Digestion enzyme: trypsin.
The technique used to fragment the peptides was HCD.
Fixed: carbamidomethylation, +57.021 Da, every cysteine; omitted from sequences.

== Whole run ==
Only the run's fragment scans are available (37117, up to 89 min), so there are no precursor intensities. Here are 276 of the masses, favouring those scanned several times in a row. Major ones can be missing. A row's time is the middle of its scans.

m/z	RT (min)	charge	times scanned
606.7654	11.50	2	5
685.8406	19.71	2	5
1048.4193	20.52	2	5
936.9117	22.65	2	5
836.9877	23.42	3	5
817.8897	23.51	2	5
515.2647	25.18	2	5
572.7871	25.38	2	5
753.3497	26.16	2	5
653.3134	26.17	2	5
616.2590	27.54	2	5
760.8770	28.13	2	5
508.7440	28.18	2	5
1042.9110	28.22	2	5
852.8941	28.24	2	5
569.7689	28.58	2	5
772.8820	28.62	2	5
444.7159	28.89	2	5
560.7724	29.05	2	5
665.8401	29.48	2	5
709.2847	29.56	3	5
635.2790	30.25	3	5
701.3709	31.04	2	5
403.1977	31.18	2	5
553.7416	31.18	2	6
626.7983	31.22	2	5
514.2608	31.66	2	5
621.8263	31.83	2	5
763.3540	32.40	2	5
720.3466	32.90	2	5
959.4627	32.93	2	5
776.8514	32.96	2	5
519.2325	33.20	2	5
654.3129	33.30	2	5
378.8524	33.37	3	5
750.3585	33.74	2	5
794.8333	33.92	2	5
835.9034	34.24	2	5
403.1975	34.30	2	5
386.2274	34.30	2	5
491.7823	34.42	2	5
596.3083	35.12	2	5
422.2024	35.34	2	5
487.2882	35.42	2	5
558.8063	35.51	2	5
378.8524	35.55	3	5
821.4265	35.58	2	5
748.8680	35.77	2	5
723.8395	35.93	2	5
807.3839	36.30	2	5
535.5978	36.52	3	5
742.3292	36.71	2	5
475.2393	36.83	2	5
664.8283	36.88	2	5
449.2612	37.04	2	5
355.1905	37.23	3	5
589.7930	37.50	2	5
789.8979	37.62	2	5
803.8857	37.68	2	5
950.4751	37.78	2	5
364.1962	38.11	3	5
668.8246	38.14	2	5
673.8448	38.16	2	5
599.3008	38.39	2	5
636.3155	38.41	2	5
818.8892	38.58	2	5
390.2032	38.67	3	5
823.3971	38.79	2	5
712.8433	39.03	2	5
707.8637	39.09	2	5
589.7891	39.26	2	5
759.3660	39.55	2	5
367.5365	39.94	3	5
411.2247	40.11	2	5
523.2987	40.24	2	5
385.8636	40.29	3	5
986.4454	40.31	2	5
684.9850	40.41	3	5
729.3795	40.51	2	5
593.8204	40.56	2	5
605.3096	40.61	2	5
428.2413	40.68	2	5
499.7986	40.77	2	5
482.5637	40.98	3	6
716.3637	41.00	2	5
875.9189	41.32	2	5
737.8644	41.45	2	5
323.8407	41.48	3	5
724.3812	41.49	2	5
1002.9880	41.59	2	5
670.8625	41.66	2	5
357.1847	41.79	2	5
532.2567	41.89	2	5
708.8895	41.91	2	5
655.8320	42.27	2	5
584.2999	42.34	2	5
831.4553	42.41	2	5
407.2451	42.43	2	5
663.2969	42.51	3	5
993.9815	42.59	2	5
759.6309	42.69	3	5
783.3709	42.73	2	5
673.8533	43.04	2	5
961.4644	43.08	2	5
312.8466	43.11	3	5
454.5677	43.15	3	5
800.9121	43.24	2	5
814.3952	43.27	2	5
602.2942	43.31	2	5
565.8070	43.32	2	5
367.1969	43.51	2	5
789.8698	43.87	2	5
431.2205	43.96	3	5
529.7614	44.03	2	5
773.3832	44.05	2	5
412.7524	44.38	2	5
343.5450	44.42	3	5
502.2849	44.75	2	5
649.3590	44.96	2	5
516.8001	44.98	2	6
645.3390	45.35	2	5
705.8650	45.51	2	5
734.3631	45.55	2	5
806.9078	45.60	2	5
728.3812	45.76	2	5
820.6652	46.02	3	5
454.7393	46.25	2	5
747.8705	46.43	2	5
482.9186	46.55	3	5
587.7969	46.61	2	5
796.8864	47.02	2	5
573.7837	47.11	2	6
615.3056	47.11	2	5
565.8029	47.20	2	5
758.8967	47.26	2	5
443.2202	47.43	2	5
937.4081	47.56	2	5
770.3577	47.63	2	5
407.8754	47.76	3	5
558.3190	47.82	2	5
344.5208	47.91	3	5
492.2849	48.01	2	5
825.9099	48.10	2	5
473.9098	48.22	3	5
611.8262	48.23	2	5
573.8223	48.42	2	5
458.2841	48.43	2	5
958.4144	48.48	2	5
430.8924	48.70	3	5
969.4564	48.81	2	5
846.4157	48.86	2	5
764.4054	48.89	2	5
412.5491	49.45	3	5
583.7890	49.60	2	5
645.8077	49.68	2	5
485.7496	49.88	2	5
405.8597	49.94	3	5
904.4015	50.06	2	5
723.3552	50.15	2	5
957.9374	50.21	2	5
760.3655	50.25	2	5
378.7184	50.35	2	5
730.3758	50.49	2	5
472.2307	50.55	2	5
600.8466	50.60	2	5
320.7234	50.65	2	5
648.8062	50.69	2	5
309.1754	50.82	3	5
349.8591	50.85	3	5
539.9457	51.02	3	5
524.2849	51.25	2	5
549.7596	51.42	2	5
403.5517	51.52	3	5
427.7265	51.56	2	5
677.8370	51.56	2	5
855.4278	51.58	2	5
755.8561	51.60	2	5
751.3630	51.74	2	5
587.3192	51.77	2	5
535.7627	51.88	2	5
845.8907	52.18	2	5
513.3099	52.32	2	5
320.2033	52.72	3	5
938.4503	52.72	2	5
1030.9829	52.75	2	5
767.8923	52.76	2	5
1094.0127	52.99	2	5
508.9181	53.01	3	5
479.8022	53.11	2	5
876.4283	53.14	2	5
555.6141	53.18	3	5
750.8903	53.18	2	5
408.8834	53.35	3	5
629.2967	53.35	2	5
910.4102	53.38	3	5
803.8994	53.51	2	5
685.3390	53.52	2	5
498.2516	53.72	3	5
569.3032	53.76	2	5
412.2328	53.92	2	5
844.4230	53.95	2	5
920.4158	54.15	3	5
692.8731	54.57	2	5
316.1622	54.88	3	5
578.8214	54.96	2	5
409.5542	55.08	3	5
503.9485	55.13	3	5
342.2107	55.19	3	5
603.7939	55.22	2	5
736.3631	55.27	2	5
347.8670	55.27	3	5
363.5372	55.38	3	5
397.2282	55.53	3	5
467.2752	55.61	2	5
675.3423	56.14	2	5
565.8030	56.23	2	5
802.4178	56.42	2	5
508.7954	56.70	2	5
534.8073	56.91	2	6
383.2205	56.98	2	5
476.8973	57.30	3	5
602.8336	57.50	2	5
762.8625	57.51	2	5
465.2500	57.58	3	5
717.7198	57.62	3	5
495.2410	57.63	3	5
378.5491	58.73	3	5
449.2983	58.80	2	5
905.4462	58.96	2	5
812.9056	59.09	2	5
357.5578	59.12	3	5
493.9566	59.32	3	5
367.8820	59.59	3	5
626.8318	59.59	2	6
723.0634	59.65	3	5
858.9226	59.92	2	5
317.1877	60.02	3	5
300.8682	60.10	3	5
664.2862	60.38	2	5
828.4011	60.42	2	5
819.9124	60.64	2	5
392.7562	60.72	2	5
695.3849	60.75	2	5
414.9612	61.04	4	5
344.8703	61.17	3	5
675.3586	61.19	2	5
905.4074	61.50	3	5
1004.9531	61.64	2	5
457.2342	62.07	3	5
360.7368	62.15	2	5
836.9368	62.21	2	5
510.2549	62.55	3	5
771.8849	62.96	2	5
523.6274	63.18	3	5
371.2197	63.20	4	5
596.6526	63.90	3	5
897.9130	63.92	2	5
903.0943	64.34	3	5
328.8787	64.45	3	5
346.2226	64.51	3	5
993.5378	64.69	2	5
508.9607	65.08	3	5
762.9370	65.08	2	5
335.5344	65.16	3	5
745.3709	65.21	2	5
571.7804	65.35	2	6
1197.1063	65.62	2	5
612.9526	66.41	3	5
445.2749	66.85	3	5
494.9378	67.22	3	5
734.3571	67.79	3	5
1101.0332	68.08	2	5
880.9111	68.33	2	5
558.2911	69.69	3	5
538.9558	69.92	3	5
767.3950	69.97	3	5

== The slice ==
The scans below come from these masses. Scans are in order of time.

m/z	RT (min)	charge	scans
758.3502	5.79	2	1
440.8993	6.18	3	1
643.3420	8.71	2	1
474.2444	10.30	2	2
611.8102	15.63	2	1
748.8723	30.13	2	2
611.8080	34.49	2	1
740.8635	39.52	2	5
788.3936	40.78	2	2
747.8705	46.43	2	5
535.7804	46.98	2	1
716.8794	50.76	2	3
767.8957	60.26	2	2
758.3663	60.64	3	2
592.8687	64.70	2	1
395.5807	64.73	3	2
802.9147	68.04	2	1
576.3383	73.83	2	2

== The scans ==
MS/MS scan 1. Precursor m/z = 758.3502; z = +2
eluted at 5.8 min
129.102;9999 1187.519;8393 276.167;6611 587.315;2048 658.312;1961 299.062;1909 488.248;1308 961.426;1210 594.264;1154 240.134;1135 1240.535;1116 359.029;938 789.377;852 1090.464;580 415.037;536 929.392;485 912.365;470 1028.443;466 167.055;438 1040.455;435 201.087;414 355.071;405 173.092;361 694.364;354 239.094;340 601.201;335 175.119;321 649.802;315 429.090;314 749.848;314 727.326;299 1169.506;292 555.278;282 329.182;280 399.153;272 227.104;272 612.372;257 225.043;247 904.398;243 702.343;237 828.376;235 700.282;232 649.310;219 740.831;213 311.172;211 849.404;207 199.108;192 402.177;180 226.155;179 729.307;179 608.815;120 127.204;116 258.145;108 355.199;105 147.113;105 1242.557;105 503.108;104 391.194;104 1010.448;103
Ions assigned: y1 +R at 175.12, y2 +T at 276.17, y3 +D at 391.19, y4 +P at 488.25, y5 +V at 587.32, y6 +D at 702.34, y7 +S at 789.38, y8 +D at 904.40, y9 +G at 961.43, y10 +E at 1090.46, y11 +P at 1187.52, y11^2 at 594.26, y12^2 +K at 658.31, b2 +AE at 201.09, b3 +K at 329.18, b5 +PE at 555.28, b7 +GD at 727.33, b9 +SD at 929.39, b12 +VPD at 1240.54, y11-H2O at 1169.51, y12-H2O^2 at 649.31, y12-NH3^2 at 649.80, b3-H2O at 311.17, b9-NH3 at 912.37, b10-H2O at 1010.45, a2 at 173.09, internal PE-CO at 199.11, internal KP at 226.16, internal PE at 227.10, internal EK-H2O at 240.13, internal EK at 258.15, internal EKP at 355.20, internal PEGD at 399.15
Proposed peptide: AEKPEGDSDVPDTR
Match confidence: 99%

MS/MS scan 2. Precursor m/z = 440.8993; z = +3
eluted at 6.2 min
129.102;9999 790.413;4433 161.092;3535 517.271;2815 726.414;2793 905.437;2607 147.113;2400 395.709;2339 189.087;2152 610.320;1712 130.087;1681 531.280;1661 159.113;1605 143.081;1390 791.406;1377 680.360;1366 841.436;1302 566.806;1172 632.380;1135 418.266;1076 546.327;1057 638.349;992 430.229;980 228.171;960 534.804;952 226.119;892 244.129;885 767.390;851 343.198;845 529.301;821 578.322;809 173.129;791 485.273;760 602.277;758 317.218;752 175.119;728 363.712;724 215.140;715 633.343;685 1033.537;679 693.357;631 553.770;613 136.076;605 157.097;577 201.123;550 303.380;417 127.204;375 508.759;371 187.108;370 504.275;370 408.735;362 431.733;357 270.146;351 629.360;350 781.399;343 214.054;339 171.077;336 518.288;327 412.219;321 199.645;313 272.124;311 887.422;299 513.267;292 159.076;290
Ions assigned: y1 +K at 147.11, y7 at 726.41, y7^2 at 363.71, y8 +D at 841.44, y9^2 +K at 485.27, y10^2 +Y at 566.81, y11^2 +S at 610.32, b2 +TS at 189.09, y1-H2O at 129.10, y1-NH3 at 130.09, y8-H2O^2 at 412.22, b2-H2O at 171.08, a2 at 161.09, immonium Y at 136.08
Proposed peptide: TSYKDQTGVPPK
Match confidence: 85%
Competing matches: LEYRDLTGPEK, 5%

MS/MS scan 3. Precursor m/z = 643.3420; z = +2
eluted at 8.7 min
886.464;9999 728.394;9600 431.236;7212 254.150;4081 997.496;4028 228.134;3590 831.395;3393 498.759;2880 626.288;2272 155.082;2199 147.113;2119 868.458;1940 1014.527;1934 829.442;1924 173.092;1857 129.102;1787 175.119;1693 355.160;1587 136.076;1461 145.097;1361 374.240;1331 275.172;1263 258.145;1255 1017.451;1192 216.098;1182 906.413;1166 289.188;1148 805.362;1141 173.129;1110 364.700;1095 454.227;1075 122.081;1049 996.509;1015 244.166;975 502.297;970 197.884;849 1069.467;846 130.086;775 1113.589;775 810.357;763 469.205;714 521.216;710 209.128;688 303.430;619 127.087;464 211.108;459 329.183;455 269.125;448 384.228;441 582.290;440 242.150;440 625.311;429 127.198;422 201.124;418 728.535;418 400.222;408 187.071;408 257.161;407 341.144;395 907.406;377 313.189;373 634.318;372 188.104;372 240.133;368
Ions assigned: y1 +K at 147.11, y2 +Q at 275.17, y3 +V at 374.24, y4 +Q at 502.30, y6 +PE at 728.39, y6^2 at 364.70, y7 +T at 829.44, y8 +G at 886.46, y9 +Q at 1014.53, y10 +V at 1113.59, b2 +AT at 173.09, b4 +VQ at 400.22, y1-H2O at 129.10, y1-NH3 at 130.09, y2-H2O at 257.16, y2-NH3 at 258.15, y8-H2O at 868.46, y9-H2O at 996.51, y9-NH3 at 997.50, y9-H2O^2 at 498.76, b2-H2O at 155.08, b3-H2O at 254.15, a2 at 145.10, a3 at 244.17, internal TV-CO at 173.13, internal TV at 201.12, internal VQ at 228.13, internal TVQ at 329.18, internal PEQ at 355.16, internal PEQV at 454.23, internal PEQVQ at 582.29
Proposed peptide: ATVQGTPEQVQK
Match confidence: 99%

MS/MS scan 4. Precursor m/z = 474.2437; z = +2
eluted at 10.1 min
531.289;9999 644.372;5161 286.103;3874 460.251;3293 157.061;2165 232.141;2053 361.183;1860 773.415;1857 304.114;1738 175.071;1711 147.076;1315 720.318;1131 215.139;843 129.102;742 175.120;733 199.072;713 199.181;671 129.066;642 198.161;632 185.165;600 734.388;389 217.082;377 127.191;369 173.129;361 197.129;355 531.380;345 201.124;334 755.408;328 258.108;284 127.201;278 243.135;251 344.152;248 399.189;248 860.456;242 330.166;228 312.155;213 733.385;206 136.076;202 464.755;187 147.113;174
Ions assigned: y1 +R at 175.12, y2 +G at 232.14, y3 +E at 361.18, y4 +V at 460.25, y5 +A at 531.29, y6 +I at 644.37, y7 +E at 773.42, b2 +SS at 175.07, b3 +E at 304.11, y7-H2O at 755.41, b2-H2O at 157.06, b3-H2O at 286.10, b4-H2O at 399.19, a2 at 147.08, internal SE-H2O at 199.07, internal EI-CO at 215.14, internal SE at 217.08, internal EI at 243.14, internal SEI-H2O at 312.16, internal SEI at 330.17
Proposed peptide: SSEIAVEGR
Match confidence: 99%

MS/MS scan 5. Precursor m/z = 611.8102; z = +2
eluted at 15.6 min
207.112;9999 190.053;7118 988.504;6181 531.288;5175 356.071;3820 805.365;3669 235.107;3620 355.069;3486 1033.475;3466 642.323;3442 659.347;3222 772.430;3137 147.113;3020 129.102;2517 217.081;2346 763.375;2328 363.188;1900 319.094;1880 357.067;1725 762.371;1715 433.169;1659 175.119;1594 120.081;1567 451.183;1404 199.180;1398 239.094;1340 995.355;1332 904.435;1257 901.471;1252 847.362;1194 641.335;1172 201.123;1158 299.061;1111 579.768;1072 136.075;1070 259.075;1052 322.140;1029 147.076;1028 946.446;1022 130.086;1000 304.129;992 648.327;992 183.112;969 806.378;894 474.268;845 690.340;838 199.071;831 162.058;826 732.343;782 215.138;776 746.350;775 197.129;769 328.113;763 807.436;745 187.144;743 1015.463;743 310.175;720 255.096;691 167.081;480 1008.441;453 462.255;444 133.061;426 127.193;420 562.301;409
Ions assigned: y1 +K at 147.11, y5 at 474.27, y6 +G at 531.29, y7 +Q at 659.35, y8 +I at 772.43, y9 +E at 901.47, y10 +S at 988.50, b2 +SF at 235.11, b3 +S at 322.14, b4 +E at 451.18, y1-H2O at 129.10, y1-NH3 at 130.09, y7-NH3 at 642.32, b3-H2O at 304.13, b4-H2O at 433.17, a2 at 207.11, internal SE-H2O at 199.07, internal SE at 217.08, immonium F at 120.08
Proposed peptide: SFSEIQGGGNVK
Match confidence: 99%

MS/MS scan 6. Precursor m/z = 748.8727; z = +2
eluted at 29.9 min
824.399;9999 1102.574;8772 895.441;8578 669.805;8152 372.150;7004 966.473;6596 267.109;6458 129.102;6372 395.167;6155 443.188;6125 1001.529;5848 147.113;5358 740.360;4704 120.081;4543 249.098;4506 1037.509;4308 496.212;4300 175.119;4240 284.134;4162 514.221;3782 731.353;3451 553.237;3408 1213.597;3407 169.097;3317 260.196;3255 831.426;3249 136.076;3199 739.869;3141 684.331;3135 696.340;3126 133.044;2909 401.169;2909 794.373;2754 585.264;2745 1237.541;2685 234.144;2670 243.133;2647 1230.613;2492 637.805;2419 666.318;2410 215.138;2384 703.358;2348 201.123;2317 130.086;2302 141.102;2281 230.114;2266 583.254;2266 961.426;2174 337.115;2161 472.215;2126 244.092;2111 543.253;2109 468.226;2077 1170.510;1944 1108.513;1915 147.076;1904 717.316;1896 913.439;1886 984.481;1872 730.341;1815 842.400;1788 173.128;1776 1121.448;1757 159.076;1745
Ions assigned: y1 +K at 147.11, y2 +L at 260.20, y6 at 703.36, y7 +Q at 831.43, y9 +GI at 1001.53, y10 +T at 1102.57, y11 +Q at 1230.61, b2 +[Acetyl]-SH at 267.11, b3 +Q at 395.17, b4 +T at 496.21, b5 +G at 553.24, b6 +I at 666.32, b7 +Q at 794.37, b10 +ANE at 1108.51, b11 +E at 1237.54, y1-H2O at 129.10, y1-NH3 at 130.09, y9-NH3 at 984.48, y11-NH3 at 1213.60, b2-H2O at 249.10, precursor-H2O^2 at 739.87, precursor-NH3^2 at 740.36, internal QANE at 443.19
Proposed peptide: [Acetyl]-SHQTGIQANEELK
Match confidence: 99%

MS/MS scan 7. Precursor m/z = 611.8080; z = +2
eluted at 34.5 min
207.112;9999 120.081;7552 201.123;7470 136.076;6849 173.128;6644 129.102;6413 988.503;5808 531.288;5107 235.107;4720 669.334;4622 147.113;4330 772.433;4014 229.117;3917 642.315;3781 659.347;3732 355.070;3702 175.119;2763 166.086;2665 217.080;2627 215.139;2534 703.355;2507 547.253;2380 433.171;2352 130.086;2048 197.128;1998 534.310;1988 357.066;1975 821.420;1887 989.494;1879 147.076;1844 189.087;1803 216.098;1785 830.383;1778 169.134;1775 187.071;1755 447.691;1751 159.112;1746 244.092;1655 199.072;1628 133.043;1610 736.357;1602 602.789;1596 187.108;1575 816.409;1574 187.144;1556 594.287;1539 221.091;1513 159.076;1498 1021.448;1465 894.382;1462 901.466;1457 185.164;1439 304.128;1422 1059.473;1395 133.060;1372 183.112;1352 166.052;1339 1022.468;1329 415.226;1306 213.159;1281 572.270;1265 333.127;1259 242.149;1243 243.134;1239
Same precursor as scan 5, but 19 min later. Recurring here: that scan's b2, y1, y6, y7, y8, y9 and y10.
Ions assigned: y1 +K at 147.11, y6 at 531.29, y7 +Q at 659.35, y8 +I at 772.43, y9 +E at 901.47, y10 +S at 988.50, b2 +SF at 235.11, y1-H2O at 129.10, y1-NH3 at 130.09, y7-NH3 at 642.32, b3-H2O at 304.13, b4-H2O at 433.17, b11-NH3 at 1059.47, a2 at 207.11, immonium F at 120.08
Proposed peptide: SFSEIQGGGNVK
Match confidence: 99%

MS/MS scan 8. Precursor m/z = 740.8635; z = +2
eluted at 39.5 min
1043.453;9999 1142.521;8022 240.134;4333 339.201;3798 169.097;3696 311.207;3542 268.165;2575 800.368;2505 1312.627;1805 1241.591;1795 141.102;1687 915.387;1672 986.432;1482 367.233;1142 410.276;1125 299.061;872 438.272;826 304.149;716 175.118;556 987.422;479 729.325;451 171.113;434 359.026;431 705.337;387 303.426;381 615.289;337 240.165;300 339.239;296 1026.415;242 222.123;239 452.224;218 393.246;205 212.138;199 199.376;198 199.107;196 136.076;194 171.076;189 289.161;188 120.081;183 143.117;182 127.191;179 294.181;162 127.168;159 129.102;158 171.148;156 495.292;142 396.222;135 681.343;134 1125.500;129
Ions assigned: y1 +R at 175.12, y2 +N at 289.16, y3 +Y at 452.22, y4 +Y at 615.29, y5 +N at 729.33, y6 +A at 800.37, y7 +D at 915.39, y8 +A at 986.43, y9 +G at 1043.45, y10 +V at 1142.52, y11 +V at 1241.59, y12 +A at 1312.63, y13^2 +P at 705.34, b2 +AP at 169.10, b3 +A at 240.13, b4 +V at 339.20, b5 +V at 438.27, b6 +G at 495.29, y10-NH3 at 1125.50, b3-H2O at 222.12, a2 at 141.10, a3 at 212.14, a4 at 311.21, a5 at 410.28, internal AV-CO at 143.12, internal AV at 171.11, internal PAV at 268.17, internal PAVV at 367.23, immonium Y at 136.08
Proposed peptide: APAVVGADANYYNR
Match confidence: 99%

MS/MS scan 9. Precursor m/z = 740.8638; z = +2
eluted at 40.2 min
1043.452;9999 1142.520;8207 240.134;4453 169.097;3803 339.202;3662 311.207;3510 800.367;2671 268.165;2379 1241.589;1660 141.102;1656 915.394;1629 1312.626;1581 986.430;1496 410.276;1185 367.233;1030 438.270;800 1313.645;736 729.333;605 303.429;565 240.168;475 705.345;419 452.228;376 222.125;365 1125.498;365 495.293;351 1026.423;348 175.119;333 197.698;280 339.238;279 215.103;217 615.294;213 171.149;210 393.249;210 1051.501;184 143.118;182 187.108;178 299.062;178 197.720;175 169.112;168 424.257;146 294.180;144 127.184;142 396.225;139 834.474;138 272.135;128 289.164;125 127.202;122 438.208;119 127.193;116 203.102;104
Same precursor as scan 8. Recurring here: that scan's y6, y7, y8, y9, y10, y11, y12 and y13^2.
Ions assigned: y1 +R at 175.12, y2 +N at 289.16, y3 +Y at 452.23, y5 +NY at 729.33, y6 +A at 800.37, y7 +D at 915.39, y8 +A at 986.43, y9 +G at 1043.45, y10 +V at 1142.52, y11 +V at 1241.59, y12 +A at 1312.63, y13^2 +P at 705.35, b2 +AP at 169.10, b3 +A at 240.13, b4 +V at 339.20, b5 +V at 438.27, b6 +G at 495.29, y2-NH3 at 272.14, y9-NH3 at 1026.42, y10-NH3 at 1125.50, b3-H2O at 222.13, a2 at 141.10, a4 at 311.21, a5 at 410.28, internal PAV at 268.17, internal PAVV at 367.23, internal PAVVG at 424.26
Proposed peptide: APAVVGADANYYNR
Match confidence: 99%

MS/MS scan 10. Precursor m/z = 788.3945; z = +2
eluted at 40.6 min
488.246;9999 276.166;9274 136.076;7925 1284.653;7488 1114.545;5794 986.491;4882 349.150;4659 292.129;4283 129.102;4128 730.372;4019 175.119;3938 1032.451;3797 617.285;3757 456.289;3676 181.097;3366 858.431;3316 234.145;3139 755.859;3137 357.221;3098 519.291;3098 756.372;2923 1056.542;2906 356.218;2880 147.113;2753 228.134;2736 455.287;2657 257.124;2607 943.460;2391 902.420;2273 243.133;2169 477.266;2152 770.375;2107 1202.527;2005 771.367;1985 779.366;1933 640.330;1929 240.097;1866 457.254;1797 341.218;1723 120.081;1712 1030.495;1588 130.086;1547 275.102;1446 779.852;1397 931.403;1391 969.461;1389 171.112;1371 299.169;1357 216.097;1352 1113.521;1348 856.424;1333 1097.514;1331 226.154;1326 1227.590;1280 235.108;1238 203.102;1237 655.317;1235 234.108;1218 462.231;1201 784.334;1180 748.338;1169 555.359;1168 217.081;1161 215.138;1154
Ions assigned: y1 +R at 175.12, y2 +T at 276.17, y4 +PD at 488.25, y5 +E at 617.29, y6 +L at 730.37, y7 +Q at 858.43, y8 +Q at 986.49, y9 +Q at 1114.55, y11 +GL at 1284.65, b2 +YQ at 292.13, b3 +G at 349.15, b4 +L at 462.23, y8-NH3 at 969.46, y9-NH3 at 1097.51, b2-NH3 at 275.10, internal GL at 171.11, internal LE-CO at 215.14, internal DT at 217.08, internal LE at 243.13, internal QQ at 257.12, internal QGL at 299.17, immonium Y at 136.08
Proposed peptide: YQGLQQQLEPDTR
Match confidence: 99%

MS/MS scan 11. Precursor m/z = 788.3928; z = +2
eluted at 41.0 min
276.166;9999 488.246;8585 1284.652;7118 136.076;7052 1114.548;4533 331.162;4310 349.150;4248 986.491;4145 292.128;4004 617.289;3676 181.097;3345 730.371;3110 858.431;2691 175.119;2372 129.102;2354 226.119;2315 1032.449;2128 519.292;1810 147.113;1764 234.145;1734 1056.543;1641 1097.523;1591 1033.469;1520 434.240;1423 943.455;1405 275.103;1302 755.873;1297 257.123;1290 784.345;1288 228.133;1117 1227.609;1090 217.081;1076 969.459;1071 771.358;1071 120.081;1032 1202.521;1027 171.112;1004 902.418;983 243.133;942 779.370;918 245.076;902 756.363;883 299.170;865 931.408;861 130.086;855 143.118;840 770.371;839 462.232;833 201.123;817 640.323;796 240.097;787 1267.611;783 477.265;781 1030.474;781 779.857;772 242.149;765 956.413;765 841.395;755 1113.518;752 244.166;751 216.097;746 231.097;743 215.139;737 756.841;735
Same precursor as scan 10 and at about the same time. Recurring here: scan 10's y2, y4, y5, y6, y7, y8, y9 and y11.
Ions assigned: y1 +R at 175.12, y2 +T at 276.17, y4 +PD at 488.25, y5 +E at 617.29, y6 +L at 730.37, y7 +Q at 858.43, y8 +Q at 986.49, y9 +Q at 1114.55, y11 +GL at 1284.65, b2 +YQ at 292.13, b3 +G at 349.15, b4 +L at 462.23, y8-NH3 at 969.46, y9-NH3 at 1097.52, b2-NH3 at 275.10, a4 at 434.24, internal GL-CO at 143.12, internal GL at 171.11, internal LE-CO at 215.14, internal DT at 217.08, internal LQ at 242.15, internal LE at 243.13, internal QQ at 257.12, internal QGL at 299.17, immonium Y at 136.08
Proposed peptide: YQGLQQQLEPDTR
Match confidence: 99%

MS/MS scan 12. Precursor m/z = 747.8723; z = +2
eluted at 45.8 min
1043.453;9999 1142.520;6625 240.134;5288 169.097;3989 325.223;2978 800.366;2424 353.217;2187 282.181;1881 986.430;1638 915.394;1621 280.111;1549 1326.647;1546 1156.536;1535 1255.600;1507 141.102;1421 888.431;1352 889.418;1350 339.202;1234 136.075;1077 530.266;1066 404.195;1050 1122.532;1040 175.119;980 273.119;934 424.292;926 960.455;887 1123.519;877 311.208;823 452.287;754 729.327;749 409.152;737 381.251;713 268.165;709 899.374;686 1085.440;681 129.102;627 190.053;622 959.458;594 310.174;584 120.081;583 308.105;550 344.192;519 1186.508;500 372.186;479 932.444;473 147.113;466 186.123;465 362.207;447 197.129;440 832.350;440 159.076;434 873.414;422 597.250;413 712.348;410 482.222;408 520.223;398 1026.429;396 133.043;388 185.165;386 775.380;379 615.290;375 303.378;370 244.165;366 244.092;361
Ions assigned: no ion series assigned
Proposed peptide: unidentified

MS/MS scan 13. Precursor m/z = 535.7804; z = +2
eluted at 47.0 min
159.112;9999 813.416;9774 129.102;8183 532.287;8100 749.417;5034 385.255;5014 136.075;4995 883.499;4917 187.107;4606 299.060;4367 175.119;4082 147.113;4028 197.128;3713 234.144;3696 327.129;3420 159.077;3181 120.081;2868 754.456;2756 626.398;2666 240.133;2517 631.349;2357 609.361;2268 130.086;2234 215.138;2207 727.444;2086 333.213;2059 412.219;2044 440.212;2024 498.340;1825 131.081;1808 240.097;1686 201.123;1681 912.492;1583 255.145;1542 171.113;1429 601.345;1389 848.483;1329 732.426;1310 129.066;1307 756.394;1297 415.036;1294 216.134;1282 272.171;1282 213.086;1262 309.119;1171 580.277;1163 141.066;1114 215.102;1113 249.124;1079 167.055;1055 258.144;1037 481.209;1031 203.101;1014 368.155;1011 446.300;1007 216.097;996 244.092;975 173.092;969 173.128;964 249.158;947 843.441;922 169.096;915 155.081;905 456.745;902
Ions assigned: y1 +K at 147.11, y2 +S at 234.14, y3 +V at 333.21, y4 +L at 446.30, y5 +Y at 609.36, y6 +M[Oxidation] at 756.39, y7 +G at 813.42, y8 +V at 912.49, y8^2 at 456.75, b2 +AS at 159.08, b3 +V at 258.14, y1-H2O at 129.10, y1-NH3 at 130.09, y2-H2O at 216.13, y7-CH4SO at 749.42, y8-CH4SO at 848.48, b2-H2O at 141.07, b3-H2O at 240.13, a2 at 131.08, internal GM[Oxidation]YL at 481.21, immonium Y at 136.08
Proposed peptide: ASVGM[Oxidation]YLVSK
Match confidence: 99%

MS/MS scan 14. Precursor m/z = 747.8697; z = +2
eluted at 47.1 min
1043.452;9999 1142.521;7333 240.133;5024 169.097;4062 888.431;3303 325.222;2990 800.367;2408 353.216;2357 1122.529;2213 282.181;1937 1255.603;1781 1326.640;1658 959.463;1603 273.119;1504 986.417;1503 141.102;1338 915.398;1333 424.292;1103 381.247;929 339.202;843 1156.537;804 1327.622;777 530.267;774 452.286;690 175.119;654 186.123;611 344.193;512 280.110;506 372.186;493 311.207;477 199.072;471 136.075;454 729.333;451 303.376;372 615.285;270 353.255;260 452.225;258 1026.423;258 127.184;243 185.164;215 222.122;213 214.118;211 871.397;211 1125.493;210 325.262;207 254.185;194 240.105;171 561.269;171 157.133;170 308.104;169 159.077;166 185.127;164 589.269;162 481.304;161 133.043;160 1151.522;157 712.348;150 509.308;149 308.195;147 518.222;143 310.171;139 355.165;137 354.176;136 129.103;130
Ions assigned: no ion series assigned
Proposed peptide: no confident match

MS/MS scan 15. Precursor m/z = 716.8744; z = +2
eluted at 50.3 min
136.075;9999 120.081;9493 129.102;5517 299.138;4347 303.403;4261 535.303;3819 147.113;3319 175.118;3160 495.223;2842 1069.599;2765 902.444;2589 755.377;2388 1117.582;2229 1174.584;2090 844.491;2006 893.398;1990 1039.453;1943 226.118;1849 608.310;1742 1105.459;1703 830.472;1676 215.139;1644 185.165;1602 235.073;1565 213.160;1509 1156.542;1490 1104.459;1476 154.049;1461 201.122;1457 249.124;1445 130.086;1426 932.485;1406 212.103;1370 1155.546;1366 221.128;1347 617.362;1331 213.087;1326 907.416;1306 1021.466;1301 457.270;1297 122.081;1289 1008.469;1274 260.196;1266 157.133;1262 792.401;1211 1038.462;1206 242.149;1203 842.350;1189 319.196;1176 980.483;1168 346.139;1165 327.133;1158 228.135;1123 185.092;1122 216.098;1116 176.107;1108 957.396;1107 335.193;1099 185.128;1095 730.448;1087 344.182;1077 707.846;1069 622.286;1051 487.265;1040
Ions assigned: y1 +K at 147.11, y3 +TA at 319.20, y6 +NAL at 617.36, y7 +I at 730.45, y8 +N at 844.49, y10 +PQ at 1069.60, y10^2 at 535.30, b2 +FT at 249.12, y1-H2O at 129.10, y1-NH3 at 130.09, y2-NH3 at 201.12, b3-H2O at 346.14, a2 at 221.13, immonium F at 120.08
Proposed peptide: FTDPQNINALTAK
Match confidence: 99%

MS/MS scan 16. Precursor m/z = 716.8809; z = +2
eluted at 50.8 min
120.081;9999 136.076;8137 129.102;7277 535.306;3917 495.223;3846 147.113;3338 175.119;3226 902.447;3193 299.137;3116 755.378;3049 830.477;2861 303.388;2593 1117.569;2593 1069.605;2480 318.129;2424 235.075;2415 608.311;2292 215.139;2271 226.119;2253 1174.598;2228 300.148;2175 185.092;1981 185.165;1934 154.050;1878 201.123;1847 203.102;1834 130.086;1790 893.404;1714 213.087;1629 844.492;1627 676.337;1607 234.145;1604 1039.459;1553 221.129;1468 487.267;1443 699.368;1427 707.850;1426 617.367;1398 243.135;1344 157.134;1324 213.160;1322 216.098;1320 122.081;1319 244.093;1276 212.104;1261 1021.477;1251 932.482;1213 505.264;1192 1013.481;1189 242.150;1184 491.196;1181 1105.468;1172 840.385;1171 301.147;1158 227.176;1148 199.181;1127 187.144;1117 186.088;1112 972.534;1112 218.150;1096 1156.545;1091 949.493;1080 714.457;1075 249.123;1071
Same precursor as scan 15 and at about the same time. Recurring here: that scan's b2, y1, y6, y8, y10 and y10^2.
Ions assigned: y1 +K at 147.11, y2 +A at 218.15, y6 at 617.37, y8 +NI at 844.49, y10 +PQ at 1069.61, y10^2 at 535.31, b2 +FT at 249.12, y1-H2O at 129.10, y1-NH3 at 130.09, y2-NH3 at 201.12, a2 at 221.13, immonium F at 120.08
Proposed peptide: FTDPQNINALTAK
Match confidence: 90%

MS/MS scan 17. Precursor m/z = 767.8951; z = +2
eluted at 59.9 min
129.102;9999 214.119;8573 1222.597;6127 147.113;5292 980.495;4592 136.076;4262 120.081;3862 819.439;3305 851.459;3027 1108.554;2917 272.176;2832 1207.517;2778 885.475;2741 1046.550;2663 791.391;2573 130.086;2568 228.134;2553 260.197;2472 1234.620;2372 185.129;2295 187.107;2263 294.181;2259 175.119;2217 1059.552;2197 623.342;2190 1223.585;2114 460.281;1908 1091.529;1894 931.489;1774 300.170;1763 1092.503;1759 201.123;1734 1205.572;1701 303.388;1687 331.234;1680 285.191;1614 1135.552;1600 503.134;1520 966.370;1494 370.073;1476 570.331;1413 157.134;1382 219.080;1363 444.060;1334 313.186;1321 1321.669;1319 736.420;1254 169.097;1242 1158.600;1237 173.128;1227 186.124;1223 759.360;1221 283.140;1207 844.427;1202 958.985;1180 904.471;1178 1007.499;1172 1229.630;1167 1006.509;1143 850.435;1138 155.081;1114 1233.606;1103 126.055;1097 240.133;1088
Ions assigned: y1 +K at 147.11, y2 +L at 260.20, y3 +A at 331.23, y4 +E at 460.28, y5 +Y at 623.34, y6 +L at 736.42, y7 +D at 851.46, y8 +E at 980.50, y9 +Q at 1108.55, y10 +N at 1222.60, y11 +V at 1321.67, b3 +GGV at 214.12, b4 +V at 313.19, y1-H2O at 129.10, y1-NH3 at 130.09, y9-NH3 at 1091.53, y10-NH3 at 1205.57, a3 at 186.12, a4 at 285.19, immonium Y at 136.08
Proposed peptide: GGVVNQEDLYEALK
Match confidence: 99%

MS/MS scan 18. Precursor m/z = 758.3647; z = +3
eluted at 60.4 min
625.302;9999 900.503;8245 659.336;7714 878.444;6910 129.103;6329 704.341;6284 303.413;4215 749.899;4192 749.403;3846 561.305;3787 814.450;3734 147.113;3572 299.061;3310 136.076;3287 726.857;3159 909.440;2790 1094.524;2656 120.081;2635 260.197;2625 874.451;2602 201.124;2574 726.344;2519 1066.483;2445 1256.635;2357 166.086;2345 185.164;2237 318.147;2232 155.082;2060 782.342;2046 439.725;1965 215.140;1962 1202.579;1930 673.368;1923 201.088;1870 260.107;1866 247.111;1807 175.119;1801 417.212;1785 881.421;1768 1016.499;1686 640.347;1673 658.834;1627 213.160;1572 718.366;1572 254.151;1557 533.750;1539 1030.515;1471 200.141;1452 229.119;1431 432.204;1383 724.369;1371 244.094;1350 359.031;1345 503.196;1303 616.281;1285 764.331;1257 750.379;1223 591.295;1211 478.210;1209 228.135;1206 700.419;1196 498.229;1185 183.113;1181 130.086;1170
Ions assigned: y1 +K at 147.11, y5 at 625.30, y6 +V at 724.37, y8 +PG at 878.44, y8^2 at 439.73, y10 +TD at 1094.52, b2 +VM[Oxidation] at 247.11, b3 +A at 318.15, b4 +V at 417.21, b7 +YDS at 782.34, b8 +V at 881.42, b10 +NA at 1066.48, y1-H2O at 129.10, y1-NH3 at 130.09, y5-CH4SO at 561.31, y8-CH4SO at 814.45, y10-CH4SO at 1030.52, b2-CH4SO at 183.11, b3-CH4SO at 254.15, b7-H2O at 764.33, immonium Y at 136.08
Proposed peptide: VM[Oxidation]AVYDSVNAITDPGVPAYM[Oxidation]K
Match confidence: 99%

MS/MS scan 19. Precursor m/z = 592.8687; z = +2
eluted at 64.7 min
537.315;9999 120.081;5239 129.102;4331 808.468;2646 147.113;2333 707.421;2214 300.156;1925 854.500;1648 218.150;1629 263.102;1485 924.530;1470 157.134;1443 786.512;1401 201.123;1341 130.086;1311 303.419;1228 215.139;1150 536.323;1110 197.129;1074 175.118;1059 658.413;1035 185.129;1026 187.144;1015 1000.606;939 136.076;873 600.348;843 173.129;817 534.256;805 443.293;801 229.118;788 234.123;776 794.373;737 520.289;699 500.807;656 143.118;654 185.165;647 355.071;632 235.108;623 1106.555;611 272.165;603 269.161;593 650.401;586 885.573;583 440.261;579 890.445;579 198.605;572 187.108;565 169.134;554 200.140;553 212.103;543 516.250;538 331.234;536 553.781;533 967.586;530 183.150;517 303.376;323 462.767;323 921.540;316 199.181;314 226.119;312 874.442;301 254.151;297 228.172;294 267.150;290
Ions assigned: y1 +K at 147.11, y2 +A at 218.15, y3 +I at 331.23, y6 +DIV at 658.41, y7 +K at 786.51, y8 +V at 885.57, y8^2 at 443.29, y9 +D at 1000.61, y9^2 at 500.81, y10^2 +A at 536.32, b2 +LA at 185.13, b3 +D at 300.16, b8 at 854.50, b9 +I at 967.59, y1-H2O at 129.10, y1-NH3 at 130.09, y2-H2O at 200.14, y2-NH3 at 201.12, a2 at 157.13, a3 at 272.17
Proposed peptide: LADVKDIVIAK
Match confidence: 99%
Apparently also in the isolation window: FDLTGIPPAPR, 2+, precursor 592.33. Ions: y1 at 175.12, b2 at 263.10, y4 at 440.26, b5 at 534.26, y5 at 537.32, y6 at 650.40, y7 at 707.42, y8 at 808.47

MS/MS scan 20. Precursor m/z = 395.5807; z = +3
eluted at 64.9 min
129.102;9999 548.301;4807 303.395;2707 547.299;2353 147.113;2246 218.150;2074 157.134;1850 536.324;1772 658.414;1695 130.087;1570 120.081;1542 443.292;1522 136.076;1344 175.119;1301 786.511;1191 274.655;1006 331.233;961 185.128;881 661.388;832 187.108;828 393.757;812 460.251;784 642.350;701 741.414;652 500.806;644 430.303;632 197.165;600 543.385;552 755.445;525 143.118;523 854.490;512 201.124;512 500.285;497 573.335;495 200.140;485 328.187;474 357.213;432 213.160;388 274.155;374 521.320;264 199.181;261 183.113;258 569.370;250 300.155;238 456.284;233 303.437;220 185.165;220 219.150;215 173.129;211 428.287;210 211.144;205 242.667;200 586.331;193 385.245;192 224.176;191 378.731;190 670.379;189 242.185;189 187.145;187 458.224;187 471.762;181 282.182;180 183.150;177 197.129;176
Same neutral mass as scan 19, in a different charge state and at about the same time. The peaks in common include that scan's y1, y2, y3, y6, y7, y8^2, y9^2 and y10^2.
Ions assigned: y1 +K at 147.11, y2 +A at 218.15, y3 +I at 331.23, y4 +V at 430.30, y5 +I at 543.39, y6 +D at 658.41, y7 +K at 786.51, y7^2 at 393.76, y8^2 +V at 443.29, y9^2 +D at 500.81, y10^2 +A at 536.32, b2 +LA at 185.13, b3 +D at 300.16, b6 +VKD at 642.35, b8 +IV at 854.49, y1-H2O at 129.10, y1-NH3 at 130.09, y2-H2O at 200.14, y2-NH3 at 201.12, y7-NH3^2 at 385.25, a2 at 157.13, internal DIV at 328.19, internal KDI at 357.21, internal VKDI at 456.28, internal DVKD at 458.22
Proposed peptide: LADVKDIVIAK
Match confidence: 99%

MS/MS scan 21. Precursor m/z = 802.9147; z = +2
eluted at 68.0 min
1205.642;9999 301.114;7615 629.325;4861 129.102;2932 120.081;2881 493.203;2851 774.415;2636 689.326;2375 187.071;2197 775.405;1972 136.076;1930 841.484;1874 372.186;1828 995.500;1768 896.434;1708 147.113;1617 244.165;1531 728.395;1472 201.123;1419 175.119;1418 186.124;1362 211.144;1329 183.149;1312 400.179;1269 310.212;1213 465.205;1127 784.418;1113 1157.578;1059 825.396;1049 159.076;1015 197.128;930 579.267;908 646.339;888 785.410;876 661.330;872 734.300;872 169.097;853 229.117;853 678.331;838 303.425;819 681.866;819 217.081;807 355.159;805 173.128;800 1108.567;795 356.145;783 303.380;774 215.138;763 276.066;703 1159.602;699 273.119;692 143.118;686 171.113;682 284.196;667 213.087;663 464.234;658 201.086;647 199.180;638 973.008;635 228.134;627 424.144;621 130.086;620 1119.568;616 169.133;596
Ions assigned: y1 +K at 147.11, y4 +TSE at 464.23, y5 +D at 579.27, y6 +V at 678.33, y7 +F at 825.40, y8 +A at 896.43, y9 +V at 995.50, y11 +PI at 1205.64, b2 +DA at 187.07, b3 +N at 301.11, b4 +V at 400.18, y1-H2O at 129.10, y1-NH3 at 130.09, a2 at 159.08, a3 at 273.12, a4 at 372.19, internal IVA at 284.20, internal VPI at 310.21, immonium F at 120.08
Proposed peptide: DANVPIVAFVDTSEK
Match confidence: 99%

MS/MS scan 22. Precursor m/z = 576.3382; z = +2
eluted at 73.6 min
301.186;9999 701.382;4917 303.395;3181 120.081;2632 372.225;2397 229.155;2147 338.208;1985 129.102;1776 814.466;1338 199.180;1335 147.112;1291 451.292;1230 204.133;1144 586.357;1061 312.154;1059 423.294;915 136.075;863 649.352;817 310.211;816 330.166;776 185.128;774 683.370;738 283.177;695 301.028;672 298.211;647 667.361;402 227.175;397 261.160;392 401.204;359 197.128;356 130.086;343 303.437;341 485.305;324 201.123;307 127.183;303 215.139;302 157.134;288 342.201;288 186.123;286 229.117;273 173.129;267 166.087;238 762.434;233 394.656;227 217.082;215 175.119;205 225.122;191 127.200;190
Ions assigned: y1 +K at 147.11, y2 +G at 204.13, y3 +P at 301.19, y4 +A at 372.23, y5 +L at 485.31, y6 +T at 586.36, y7 +D at 701.38, y8 +I at 814.47, b2 +[Gln->pyro-Glu]-QL at 225.12, b3 +L at 338.21, b4 +I at 451.29, b6 +DT at 667.36, y1-H2O at 129.10, y1-NH3 at 130.09, y2-H2O at 186.12, y3-H2O at 283.18, y7-H2O at 683.37, b6-H2O at 649.35, b7-H2O at 762.43, a2 at 197.13, a3 at 310.21, a4 at 423.29, internal LA-CO at 157.13, internal LA at 185.13, internal LL-CO at 199.18, internal ID-CO at 201.12, internal TL at 215.14, internal DT at 217.08, internal LL at 227.18, internal ID at 229.12, internal IDT-H2O at 312.15, internal IDT at 330.17, internal LID at 342.20, internal DTLA at 401.20
Proposed peptide: [Gln->pyro-Glu]-QLLIDTLAPGK
Match confidence: 99%

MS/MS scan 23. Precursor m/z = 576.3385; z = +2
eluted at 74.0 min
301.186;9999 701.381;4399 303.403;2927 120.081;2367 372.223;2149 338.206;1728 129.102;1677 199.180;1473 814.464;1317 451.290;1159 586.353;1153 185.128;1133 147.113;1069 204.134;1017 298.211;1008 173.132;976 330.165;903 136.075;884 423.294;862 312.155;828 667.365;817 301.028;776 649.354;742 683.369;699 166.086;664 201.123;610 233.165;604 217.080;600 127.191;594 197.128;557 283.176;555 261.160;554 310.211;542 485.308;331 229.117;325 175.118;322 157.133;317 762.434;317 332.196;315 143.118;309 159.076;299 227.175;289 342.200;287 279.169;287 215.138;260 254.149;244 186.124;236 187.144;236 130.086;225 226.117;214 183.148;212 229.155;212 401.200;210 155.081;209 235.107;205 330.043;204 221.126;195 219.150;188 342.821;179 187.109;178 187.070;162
The same precursor as scan 22 and at about the same time. Shared peaks include that scan's y1, y2, y3, y4, y5, y6, y7 and y8.
Ions assigned: y1 +K at 147.11, y2 +G at 204.13, y3 +P at 301.19, y4 +A at 372.22, y5 +L at 485.31, y6 +T at 586.35, y7 +D at 701.38, y8 +I at 814.46, b3 +[Gln->pyro-Glu]-QLL at 338.21, b4 +I at 451.29, b6 +DT at 667.37, y1-H2O at 129.10, y1-NH3 at 130.09, y2-H2O at 186.12, y2-NH3 at 187.11, y3-H2O at 283.18, y7-H2O at 683.37, b6-H2O at 649.35, b7-H2O at 762.43, a2 at 197.13, a3 at 310.21, a4 at 423.29, internal PG at 155.08, internal LA-CO at 157.13, internal LA at 185.13, internal TL-CO at 187.14, internal LL-CO at 199.18, internal ID-CO at 201.12, internal TL at 215.14, internal DT at 217.08, internal APG at 226.12, internal LL at 227.18, internal ID at 229.12, internal IDT-H2O at 312.16, internal IDT at 330.17, internal LID at 342.20, internal DTLA at 401.20
Proposed peptide: [Gln->pyro-Glu]-QLLIDTLAPGK
Match confidence: 99%

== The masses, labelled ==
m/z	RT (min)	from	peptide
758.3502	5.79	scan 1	AEKPEGDSDVPDTR
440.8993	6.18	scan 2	TSYKDQTGVPPK
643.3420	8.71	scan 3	ATVQGTPEQVQK
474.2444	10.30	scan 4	SSEIAVEGR
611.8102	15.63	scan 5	SFSEIQGGGNVK
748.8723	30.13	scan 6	[Acetyl]-SHQTGIQANEELK
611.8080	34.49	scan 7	SFSEIQGGGNVK
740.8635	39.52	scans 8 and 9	APAVVGADANYYNR
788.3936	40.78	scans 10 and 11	YQGLQQQLEPDTR
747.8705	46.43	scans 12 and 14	no label
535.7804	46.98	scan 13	ASVGM[Oxidation]YLVSK
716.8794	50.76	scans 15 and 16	FTDPQNINALTAK
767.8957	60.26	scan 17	GGVVNQEDLYEALK
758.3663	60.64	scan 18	VM[Oxidation]AVYDSVNAITDPGVPAYM[Oxidation]K
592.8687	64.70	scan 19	LADVKDIVIAK
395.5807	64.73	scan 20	LADVKDIVIAK
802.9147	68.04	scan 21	DANVPIVAFVDTSEK
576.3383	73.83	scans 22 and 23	[Gln->pyro-Glu]-QLLIDTLAPGK